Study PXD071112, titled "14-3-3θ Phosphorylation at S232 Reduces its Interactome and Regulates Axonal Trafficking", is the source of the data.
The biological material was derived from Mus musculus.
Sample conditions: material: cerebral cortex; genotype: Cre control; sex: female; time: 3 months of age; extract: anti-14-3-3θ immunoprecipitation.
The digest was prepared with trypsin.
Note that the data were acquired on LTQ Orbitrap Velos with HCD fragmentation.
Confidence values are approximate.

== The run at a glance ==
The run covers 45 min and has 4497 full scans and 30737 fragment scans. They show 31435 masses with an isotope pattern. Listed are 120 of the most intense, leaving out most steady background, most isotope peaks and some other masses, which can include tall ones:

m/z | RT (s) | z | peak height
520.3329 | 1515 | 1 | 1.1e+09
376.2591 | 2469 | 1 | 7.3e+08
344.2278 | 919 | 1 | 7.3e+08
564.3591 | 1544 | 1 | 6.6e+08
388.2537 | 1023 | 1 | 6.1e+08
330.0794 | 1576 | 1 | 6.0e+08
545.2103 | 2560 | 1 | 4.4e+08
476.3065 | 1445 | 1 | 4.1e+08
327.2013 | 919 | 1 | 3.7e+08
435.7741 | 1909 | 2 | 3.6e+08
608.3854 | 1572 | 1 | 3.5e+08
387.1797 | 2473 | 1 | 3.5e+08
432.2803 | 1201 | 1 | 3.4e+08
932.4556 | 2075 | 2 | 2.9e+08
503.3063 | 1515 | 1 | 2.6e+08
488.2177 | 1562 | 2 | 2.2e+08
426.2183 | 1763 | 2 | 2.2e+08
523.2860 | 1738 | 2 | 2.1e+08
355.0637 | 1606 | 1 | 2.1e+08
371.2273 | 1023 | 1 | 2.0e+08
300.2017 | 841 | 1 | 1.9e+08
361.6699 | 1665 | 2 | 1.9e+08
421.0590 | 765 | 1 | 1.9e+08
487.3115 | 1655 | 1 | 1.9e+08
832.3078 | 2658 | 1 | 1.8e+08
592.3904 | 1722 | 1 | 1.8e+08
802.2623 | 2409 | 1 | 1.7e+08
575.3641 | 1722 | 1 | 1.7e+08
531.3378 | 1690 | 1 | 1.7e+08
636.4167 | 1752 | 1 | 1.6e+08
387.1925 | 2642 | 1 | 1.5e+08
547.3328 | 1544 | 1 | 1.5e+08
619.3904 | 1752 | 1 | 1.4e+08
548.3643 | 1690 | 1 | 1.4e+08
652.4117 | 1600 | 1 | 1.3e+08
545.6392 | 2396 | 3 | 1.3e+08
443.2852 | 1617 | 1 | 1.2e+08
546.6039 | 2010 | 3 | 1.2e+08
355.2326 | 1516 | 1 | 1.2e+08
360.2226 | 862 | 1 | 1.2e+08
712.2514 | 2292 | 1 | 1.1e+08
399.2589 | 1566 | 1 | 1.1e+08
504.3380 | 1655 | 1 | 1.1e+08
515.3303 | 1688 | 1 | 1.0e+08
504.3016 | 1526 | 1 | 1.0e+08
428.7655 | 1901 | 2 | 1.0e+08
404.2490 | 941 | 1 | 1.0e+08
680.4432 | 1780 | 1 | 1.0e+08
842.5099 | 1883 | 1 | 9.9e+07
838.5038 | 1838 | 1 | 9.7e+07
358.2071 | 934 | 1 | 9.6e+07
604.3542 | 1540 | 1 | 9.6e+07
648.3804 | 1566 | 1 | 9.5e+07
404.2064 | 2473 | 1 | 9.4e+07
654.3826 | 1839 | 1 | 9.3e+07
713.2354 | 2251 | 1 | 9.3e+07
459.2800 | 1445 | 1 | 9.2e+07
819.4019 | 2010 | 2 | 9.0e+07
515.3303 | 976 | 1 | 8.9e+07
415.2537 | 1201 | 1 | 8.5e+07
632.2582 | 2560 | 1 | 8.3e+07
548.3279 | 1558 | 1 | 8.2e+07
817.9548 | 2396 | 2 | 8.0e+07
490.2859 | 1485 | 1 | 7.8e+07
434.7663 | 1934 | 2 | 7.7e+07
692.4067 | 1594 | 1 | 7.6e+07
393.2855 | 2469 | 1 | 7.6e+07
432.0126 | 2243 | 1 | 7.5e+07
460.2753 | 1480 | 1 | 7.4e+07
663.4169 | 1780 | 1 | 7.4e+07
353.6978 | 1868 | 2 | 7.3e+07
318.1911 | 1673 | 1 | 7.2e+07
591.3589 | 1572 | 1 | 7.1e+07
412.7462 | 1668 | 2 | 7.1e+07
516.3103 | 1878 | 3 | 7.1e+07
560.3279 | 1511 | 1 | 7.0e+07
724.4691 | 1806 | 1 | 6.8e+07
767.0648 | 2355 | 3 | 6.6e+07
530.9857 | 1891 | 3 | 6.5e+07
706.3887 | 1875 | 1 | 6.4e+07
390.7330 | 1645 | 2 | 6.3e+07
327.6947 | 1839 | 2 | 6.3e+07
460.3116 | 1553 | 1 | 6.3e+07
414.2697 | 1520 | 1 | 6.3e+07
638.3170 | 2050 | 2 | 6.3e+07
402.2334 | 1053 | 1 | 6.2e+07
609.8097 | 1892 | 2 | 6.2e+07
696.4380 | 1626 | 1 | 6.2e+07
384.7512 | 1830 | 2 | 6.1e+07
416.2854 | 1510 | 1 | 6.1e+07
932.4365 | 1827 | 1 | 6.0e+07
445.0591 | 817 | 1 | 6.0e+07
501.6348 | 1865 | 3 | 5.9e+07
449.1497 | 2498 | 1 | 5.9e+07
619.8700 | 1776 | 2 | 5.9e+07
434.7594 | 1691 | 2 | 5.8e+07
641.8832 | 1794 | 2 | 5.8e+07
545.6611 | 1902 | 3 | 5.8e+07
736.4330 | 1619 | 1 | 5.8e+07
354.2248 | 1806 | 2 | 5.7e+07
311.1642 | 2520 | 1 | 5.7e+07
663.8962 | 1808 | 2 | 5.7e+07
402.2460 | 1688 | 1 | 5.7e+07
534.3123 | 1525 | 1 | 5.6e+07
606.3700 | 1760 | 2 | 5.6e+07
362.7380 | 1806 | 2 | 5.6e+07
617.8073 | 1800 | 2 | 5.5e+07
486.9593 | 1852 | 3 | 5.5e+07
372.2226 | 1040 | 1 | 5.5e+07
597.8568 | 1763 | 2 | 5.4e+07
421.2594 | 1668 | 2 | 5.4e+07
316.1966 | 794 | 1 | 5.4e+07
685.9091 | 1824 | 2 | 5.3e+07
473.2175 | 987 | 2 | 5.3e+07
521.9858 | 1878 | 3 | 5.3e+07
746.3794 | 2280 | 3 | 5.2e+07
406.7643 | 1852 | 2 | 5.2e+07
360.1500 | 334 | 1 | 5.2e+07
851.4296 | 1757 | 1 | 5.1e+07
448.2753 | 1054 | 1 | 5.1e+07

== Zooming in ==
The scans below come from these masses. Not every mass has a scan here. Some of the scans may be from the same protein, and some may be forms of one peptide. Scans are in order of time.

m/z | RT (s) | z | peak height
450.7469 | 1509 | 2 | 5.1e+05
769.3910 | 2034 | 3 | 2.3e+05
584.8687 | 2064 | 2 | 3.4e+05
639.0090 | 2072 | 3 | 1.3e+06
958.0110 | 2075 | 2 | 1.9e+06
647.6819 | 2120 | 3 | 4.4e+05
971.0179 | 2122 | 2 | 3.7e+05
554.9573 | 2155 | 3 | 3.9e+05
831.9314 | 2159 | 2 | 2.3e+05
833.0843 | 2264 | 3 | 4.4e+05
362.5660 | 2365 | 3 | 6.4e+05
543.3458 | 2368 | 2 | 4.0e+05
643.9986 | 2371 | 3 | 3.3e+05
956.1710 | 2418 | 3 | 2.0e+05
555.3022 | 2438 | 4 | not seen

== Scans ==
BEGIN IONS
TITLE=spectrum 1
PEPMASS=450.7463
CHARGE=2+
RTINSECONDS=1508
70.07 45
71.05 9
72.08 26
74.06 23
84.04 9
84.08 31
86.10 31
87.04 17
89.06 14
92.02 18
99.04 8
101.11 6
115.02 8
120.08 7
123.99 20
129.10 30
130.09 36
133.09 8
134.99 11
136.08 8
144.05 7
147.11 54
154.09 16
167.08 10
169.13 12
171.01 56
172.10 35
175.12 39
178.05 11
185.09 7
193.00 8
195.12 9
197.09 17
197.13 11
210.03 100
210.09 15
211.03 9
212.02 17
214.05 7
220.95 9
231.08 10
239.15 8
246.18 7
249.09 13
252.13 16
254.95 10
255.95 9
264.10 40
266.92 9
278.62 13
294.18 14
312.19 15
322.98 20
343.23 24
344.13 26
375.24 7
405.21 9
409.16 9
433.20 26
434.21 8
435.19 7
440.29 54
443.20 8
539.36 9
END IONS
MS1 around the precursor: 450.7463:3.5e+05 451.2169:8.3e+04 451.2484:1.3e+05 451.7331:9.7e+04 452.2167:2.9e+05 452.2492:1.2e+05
Rank 1: [Acetyl]-ATM[Oxidation]VPPVK (0.99)
Fragment assignments: y1 147.11; y4 440.29; immonium P 70.07; y1-NH3 130.09; immonium K-NH3 84.08; y1-H2O 129.10; b3-H2O 344.13; immonium V 72.08; y3 343.23; immonium T 74.06; b2-H2O 197.09; int VPP 294.18; y5 539.36; b4-H2O 443.20; y2 246.18; immonium K 101.11

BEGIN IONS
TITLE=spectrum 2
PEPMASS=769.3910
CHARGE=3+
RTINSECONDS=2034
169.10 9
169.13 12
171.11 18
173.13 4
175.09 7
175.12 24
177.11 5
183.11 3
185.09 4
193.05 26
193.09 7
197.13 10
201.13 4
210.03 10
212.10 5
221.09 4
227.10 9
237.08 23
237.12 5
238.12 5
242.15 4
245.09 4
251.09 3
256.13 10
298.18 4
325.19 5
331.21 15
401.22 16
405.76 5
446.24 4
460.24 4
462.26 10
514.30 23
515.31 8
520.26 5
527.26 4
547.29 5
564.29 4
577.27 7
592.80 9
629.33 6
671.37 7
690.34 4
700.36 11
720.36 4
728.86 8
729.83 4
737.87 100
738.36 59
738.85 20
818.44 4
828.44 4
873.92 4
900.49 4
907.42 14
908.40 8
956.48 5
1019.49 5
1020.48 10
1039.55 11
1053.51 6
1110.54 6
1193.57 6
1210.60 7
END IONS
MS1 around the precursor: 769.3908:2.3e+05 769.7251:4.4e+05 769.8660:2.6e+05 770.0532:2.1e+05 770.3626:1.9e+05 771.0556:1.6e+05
Rank 1: GIAPASPM[Oxidation]LGNAGNPNKADIPER (0.90)
Fragment assignments: y1 175.12; y4 514.30; b2 171.11; y3 401.22; y9 1039.55; y6 700.36; y11 1210.60; y11-NH3 1193.57; y5 629.33; b3 242.15

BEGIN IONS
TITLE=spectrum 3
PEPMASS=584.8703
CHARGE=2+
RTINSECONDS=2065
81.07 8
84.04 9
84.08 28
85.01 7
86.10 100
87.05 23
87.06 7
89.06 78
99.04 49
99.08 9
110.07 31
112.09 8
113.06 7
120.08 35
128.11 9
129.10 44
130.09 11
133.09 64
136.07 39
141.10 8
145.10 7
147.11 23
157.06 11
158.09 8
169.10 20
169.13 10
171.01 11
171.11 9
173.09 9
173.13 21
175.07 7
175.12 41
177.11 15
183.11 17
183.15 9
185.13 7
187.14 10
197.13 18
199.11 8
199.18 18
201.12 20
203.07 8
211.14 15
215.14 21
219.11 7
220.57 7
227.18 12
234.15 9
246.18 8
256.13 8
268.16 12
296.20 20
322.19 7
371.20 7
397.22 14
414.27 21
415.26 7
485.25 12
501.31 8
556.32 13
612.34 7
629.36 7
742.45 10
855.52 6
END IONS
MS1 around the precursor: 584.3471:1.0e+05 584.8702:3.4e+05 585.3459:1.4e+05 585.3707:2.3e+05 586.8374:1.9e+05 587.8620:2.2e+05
Rank 1: VTLLLQSPAVK (0.99)
Fragment assignments: immonium L/I 86.10; y1-H2O 129.10; immonium K-NH3 84.08; y1 147.11; y4 414.27; a2 173.13; b2 201.12; b3-H2O 296.20; b2-H2O 183.11; int PAV 268.16; y1-NH3 130.09; y7 742.45; immonium Q-NH3 84.04; y5 501.31; y2 246.18; int SPA 256.13; y6-NH3 612.34; y6 629.36; y8 855.52

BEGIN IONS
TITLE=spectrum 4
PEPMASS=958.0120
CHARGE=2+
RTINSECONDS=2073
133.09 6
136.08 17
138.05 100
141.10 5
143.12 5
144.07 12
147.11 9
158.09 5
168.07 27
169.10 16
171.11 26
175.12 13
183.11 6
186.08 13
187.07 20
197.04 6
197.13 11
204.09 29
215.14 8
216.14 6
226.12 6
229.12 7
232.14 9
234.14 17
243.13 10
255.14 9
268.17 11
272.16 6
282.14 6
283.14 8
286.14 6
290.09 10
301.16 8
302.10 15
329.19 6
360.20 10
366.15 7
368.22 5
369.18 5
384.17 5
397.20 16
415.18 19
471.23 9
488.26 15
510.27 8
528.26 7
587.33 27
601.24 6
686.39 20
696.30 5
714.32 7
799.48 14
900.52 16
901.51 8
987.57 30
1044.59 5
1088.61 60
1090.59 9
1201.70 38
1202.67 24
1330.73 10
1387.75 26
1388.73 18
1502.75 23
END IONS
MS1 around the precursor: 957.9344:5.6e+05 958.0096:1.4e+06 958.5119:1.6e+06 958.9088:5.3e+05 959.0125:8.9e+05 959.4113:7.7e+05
Rank 1: LGELDGEITSTLVVQQGR (0.95)
Fragment assignments: y10 1088.61; y11 1201.70; y9 987.57; y5 587.33; b2 171.11; y13 1387.75; y6 686.39; int GELD 415.18; y8 900.52; int DGE 302.10; y4 488.26; y7 799.48; y1 175.12; y12 1330.73; y3 360.20; y4-NH3 471.23; y2 232.14; b7 714.32; b5 528.26; int LDG 286.14; a3 272.16; y1-NH3 158.09; a2 143.12

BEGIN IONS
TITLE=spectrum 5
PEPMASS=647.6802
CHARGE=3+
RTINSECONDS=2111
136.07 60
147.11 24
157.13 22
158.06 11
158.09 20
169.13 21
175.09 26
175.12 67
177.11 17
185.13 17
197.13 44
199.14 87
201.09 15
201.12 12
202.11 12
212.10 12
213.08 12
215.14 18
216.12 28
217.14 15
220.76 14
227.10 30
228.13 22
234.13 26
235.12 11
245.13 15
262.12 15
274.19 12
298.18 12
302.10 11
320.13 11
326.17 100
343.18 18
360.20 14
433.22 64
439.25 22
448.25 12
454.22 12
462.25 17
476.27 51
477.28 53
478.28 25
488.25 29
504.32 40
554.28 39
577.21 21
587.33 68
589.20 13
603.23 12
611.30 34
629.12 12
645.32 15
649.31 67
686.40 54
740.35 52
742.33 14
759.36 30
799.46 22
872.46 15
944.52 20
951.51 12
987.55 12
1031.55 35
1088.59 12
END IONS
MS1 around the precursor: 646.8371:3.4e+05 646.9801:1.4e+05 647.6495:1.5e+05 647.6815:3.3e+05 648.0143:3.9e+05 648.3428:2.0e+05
Compared with scan 4, this peptide measures about 26.01 Da heavier. Recurring here: scan 4's y1, y3, y4, y5, y6, y9 and y10. Shifted by that mass: scan 4's b2 to 197.13, b5 to 554.28.
Rank 1: [Delta:H(2)C(2)]-LGELDGEITSTLVVQQGR (0.90)
Fragment assignments: b3 326.17; y5 587.33; y1 175.12; y6 686.40; b7 740.35; b2 197.13; b5 554.28; b6 611.30; y4 488.25; b4 439.25; a2 169.13; y1-NH3 158.09; y3-NH3 343.18; y3 360.20; y9 987.55; y10 1088.59; a3 298.18; int DGE 302.10

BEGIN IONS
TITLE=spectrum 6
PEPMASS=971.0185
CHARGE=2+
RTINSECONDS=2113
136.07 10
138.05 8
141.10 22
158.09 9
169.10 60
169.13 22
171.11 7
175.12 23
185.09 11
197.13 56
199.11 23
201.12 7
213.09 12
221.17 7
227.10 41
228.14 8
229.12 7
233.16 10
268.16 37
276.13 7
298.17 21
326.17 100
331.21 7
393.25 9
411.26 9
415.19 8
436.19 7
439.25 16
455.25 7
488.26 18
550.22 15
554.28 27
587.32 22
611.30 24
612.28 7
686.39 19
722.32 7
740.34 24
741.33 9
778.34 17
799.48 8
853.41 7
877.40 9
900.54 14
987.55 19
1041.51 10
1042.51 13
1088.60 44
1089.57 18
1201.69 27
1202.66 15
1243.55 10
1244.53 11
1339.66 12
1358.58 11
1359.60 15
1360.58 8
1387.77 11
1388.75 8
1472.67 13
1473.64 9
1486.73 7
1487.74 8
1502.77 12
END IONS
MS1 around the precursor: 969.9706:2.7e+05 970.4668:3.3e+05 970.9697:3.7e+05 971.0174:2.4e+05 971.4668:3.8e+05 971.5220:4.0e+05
Same neutral mass as scan 5, in a different charge state and at about the same time. Recurring here: scan 5's b6, b7, y1, y4, y5, y6, y9 and y10.
Rank 1: [Delta:H(2)C(2)]-LGELDGEITSTLVVQQGR (0.90)
Fragment assignments: b3 326.17; b2 197.13; y10 1088.60; y11 1201.69; b5 554.28; b7 740.34; b6 611.30; y1 175.12; a2 169.13; y5 587.32; a3 298.17; y9 987.55; y6 686.39; y4 488.26; b4 439.25; y8 900.54; b10 13C 1042.51; y14 1502.77; y13 1387.77; b10 1041.51; y1-NH3 158.09; y7 799.48; int LD 229.12; b7-H2O 722.32; int LD-CO 201.12

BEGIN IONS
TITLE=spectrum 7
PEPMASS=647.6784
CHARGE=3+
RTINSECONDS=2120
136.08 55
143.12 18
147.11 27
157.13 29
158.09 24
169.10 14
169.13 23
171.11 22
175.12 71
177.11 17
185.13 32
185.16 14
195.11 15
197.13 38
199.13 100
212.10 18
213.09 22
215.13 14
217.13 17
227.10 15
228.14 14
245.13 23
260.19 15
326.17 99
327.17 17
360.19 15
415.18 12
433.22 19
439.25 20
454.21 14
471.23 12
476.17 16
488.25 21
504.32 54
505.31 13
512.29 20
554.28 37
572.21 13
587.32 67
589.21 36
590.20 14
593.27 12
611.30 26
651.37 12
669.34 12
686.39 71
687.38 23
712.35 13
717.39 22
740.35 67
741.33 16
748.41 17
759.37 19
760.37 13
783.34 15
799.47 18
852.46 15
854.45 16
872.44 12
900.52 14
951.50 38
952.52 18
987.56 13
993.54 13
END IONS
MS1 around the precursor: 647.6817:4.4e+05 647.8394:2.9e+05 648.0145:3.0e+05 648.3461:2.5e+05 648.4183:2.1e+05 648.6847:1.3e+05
The same precursor as scan 5 and at about the same time. Shared peaks include scan 5's b5, b6, b7, y1, y4, y5, y6 and y9.
Rank 1: [Delta:H(2)C(2)]-LGELDGEITSTLVVQQGR (0.90)
Fragment assignments: b3 326.17; y1 175.12; y6 686.39; y5 587.32; b7 740.35; b2 197.13; b5 554.28; b6 611.30; y1-NH3 158.09; a2 169.13; y4 488.25; b4 439.25; y7 799.47; y8 900.52; y9 987.56; a7 712.35; y4-NH3 471.23; int GELD 415.18

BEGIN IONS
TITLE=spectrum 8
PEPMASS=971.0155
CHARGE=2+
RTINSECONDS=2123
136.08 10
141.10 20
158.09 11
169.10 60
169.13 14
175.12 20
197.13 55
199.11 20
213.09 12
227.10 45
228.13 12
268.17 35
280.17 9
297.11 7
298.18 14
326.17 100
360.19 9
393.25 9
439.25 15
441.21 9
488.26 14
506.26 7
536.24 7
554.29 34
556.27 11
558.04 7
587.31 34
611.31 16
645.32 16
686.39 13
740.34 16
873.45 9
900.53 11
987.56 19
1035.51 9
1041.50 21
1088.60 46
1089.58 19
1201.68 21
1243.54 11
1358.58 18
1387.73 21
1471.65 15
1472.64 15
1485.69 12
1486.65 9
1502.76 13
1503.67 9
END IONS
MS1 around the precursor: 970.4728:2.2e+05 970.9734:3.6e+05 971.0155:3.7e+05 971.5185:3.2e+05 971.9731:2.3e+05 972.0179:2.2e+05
The same neutral mass as scan 5, in a different charge state and at about the same time. Recurring here: scan 5's b6, b7, y1, y3, y4, y6, y9 and y10.
Rank 1: [Delta:H(2)C(2)]-LGELDGEITSTLVVQQGR (0.90)
Fragment assignments: b3 326.17; b2 197.13; y10 1088.60; y5 587.31; y13 1387.73; y11 1201.68; b10 1041.50; y1 175.12; y9 987.56; b6 611.31; b7 740.34; b4 439.25; a3 298.18; y4 488.26; a2 169.13; y14 1502.76; y6 686.39; int VQ 228.13; y8 900.53; y1-NH3 158.09; y3 360.19

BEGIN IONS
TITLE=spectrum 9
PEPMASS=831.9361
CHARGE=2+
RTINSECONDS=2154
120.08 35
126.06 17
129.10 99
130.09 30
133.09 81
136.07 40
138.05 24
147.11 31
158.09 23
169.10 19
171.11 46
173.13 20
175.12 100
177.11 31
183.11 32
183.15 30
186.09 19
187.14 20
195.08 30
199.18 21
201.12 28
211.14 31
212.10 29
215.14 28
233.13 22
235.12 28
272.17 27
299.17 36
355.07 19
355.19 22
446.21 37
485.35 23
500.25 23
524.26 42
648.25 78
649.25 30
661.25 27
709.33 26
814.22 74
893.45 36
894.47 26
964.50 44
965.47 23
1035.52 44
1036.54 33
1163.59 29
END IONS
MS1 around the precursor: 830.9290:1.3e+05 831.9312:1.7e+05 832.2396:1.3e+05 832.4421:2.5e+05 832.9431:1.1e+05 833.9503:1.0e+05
Rank 1: VTLGEQAAALANPHDR (0.99)
Fragment assignments: y1 175.12; y10 1035.52; y9 964.50; y4 524.26; y8 893.45; int LAN 299.17; b2-H2O 183.11; y11 1163.59; b2 201.12; y6 709.33; y1-NH3 158.09; a2 173.13

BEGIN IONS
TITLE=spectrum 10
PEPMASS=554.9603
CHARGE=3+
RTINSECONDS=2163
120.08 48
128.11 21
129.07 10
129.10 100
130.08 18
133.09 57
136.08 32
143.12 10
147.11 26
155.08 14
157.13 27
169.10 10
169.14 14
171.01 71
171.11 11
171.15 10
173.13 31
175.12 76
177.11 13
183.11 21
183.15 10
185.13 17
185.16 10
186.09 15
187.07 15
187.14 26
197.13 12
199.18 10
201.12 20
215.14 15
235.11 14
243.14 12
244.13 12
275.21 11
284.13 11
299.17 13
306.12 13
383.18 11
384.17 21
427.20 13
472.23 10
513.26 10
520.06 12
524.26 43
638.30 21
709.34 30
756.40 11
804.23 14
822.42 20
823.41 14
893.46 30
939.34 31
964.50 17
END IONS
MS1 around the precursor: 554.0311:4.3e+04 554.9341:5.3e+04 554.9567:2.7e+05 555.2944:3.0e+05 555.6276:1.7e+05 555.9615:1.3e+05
The same neutral mass as scan 9, at another charge and at about the same time. The peaks in common include that scan's b2, y1, y4, y6, y8 and y9.
Rank 1: VTLGEQAAALANPHDR (0.90)
Fragment assignments: y1 175.12; y4 524.26; a2 173.13; y6 709.34; y8 893.46; b2-H2O 183.11; y5 638.30; b2 201.12; y7 822.42; y9 964.50; y3 427.20

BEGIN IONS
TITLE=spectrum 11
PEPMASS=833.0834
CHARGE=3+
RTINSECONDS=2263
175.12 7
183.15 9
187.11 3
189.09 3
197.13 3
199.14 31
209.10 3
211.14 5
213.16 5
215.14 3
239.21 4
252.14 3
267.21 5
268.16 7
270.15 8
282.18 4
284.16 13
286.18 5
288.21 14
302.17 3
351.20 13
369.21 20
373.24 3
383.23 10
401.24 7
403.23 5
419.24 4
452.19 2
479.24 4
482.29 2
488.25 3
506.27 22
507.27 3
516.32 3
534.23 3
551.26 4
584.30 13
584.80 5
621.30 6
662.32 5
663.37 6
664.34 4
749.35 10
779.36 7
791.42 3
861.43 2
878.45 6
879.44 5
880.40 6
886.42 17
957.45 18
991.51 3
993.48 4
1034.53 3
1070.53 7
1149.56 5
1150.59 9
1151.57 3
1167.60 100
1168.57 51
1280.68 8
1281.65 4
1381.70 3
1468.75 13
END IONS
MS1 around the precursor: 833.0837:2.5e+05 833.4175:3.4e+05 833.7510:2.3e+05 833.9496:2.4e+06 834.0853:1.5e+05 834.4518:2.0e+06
Rank 1: VVRQ[Deamidated]VDSSGAIDTQQHEEVELR isolated at M+1 (0.25) or other (0.75)
Fragment assignments: y9 1167.60; b2 199.14; y17²⁺ 957.45; y2 288.21; y1 175.12; y20²⁺ 1149.56; y4 516.32

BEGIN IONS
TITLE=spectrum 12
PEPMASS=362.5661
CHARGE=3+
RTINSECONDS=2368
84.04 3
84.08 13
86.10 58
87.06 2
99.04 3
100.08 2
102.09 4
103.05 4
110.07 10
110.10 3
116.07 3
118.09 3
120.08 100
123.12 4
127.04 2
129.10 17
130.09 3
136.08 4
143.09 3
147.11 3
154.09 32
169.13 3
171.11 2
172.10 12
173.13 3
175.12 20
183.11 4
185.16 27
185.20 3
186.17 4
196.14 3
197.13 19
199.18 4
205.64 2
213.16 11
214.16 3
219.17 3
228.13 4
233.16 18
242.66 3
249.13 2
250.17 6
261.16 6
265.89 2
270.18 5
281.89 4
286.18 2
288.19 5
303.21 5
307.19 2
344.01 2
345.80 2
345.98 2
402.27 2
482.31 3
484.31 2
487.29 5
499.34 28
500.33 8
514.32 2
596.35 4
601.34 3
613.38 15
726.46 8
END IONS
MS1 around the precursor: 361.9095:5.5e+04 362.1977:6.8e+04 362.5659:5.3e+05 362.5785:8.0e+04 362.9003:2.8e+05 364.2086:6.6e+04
Rank 1: FLVLNPVKR (0.99)
Fragment assignments: immonium F 120.08; immonium L/I 86.10; y4 499.34; int LV-CO 185.16; y1 175.12; int PV 197.13; a2 233.16; y5 613.38; immonium K-NH3 84.08; int LV 213.16; y6 726.46; y4²⁺ 250.17; b2 261.16; y2 303.21; y5-NH3 596.35; int LN 228.13; int LV-CO 13C 186.17; y4-NH3 482.31; int PV-CO 169.13; y5²⁺ 307.19; y2-NH3 286.18; immonium N 87.06

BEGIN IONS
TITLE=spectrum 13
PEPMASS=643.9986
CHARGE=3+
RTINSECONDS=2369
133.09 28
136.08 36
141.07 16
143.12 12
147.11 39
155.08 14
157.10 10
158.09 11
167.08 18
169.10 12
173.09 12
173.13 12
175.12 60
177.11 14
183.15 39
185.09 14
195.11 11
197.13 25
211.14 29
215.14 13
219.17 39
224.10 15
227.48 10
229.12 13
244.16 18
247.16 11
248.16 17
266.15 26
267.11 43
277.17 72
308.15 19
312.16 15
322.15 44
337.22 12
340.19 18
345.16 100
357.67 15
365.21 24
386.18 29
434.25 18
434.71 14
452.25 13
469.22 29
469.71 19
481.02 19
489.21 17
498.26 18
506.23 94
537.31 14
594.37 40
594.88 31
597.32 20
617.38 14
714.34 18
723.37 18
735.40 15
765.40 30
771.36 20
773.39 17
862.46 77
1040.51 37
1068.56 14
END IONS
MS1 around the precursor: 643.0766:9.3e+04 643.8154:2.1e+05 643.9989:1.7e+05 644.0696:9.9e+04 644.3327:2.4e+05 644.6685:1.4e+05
Rank 1: RFSDHAGPSIPPAVSYTK (0.99)
Fragment assignments: b4 506.23; y8 862.46; b5²⁺ 322.15; y1 147.11; immonium Y 136.08; y7 765.40; b9-H2O²⁺ 469.22; b7²⁺ 386.18; int PPA 266.15; y5 597.32; b7 771.36; b9-NH3²⁺ 469.71; b6 714.34; y4 498.26; b4-NH3 489.21; y2 248.16; b6²⁺ 357.67; b8²⁺ 434.71; int PPAVS 452.25

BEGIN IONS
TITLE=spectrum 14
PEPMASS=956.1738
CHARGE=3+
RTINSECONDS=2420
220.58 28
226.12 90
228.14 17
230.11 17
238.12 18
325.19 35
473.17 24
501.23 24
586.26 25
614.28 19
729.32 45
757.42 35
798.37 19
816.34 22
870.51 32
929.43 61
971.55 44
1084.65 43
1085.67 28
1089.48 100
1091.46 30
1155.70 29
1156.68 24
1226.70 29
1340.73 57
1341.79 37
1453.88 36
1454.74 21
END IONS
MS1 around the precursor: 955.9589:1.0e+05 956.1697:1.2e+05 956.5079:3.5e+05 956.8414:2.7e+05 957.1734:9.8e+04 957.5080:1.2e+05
Rank 1: M[Oxidation]AATQID[Dehydrated]SLC[Carbamidomethyl]PQVINAALTLAARPQSK (0.20) or M[Oxidation]AAT[Dehydrated]QIDSLC[Carbamidomethyl]PQVINAALTLAARPQSK (0.15) or M[Oxidation]AATQIDS[Dehydrated]LC[Carbamidomethyl]PQVINAALTLAARPQSK (0.05) or other (0.60)
These differ only in where the modification sits.
Fragment assignments (top candidate): b10 1089.48; b9 929.43; y13 1340.73; b7 729.32; y9 971.55; y10 1084.65; y7 757.42; y8 870.51; y11 1155.70; y12 1226.70; b8 816.34; b6-H2O 614.28

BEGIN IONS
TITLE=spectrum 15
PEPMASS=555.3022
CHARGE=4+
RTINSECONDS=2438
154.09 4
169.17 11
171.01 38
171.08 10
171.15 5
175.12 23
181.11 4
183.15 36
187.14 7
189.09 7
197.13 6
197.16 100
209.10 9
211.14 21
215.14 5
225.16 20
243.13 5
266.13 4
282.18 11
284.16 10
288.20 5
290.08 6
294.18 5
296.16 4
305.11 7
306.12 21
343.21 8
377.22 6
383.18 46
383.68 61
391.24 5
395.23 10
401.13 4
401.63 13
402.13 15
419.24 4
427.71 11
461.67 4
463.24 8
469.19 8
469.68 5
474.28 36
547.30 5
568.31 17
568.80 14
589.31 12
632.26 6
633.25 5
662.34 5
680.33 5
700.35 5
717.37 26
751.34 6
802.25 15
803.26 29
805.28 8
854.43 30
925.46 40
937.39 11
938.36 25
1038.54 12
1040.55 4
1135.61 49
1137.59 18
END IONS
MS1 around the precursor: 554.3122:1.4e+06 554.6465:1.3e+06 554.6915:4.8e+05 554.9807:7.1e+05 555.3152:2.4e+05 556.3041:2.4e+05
Rank 1: none found

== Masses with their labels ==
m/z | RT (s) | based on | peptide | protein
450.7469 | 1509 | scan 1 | [Acetyl]-ATM[Oxidation]VPPVK | Herc1
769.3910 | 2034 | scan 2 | GIAPASPM[Oxidation]LGNAGNPNKADIPER | Mark3
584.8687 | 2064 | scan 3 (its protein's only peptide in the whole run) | VTLLLQSPAVK | Hecw1 (rests on one peptide)
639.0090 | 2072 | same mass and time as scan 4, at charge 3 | LGELDGEITSTLVVQQGR | Adam22
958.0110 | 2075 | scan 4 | LGELDGEITSTLVVQQGR | Adam22
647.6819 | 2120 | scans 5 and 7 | [Delta:H(2)C(2)]-LGELDGEITSTLVVQQGR | Adam22
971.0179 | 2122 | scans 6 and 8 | [Delta:H(2)C(2)]-LGELDGEITSTLVVQQGR | Adam22
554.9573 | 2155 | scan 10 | VTLGEQAAALANPHDR | Herc1
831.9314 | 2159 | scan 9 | VTLGEQAAALANPHDR | Herc1
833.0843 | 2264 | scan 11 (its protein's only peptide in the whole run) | VVRQ[Deamidated]VDSSGAIDTQQHEEVELR isolated at M+1 (only a guess) | Ank1, if the peptide is right (rests on one peptide)
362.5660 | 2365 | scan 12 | FLVLNPVKR | Mark3
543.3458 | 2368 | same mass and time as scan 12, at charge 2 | FLVLNPVKR | Mark3
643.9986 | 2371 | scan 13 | RFSDHAGPSIPPAVSYTK | Mark1
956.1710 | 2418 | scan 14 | M[Oxidation]AATQID[Dehydrated]SLC[Carbamidomethyl]PQVINAALTLAARPQSK (only a guess) | Ctnna2, if the peptide is right
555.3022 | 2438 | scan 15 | unknown | -

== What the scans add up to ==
- Scans 1, 9 and 10: 2 peptides of HECT-type E3 ubiquitin transferase (Herc1, E9PZP8). These scans cover residues 2-9 and 3153-3168 of its 4859 residues.
- Scans 2 and 12: 2 peptides of MAP/microtubule affinity-regulating kinase 3 (Mark3, Q03141). These scans cover residues 287-295 and 464-486 of its 753 residues.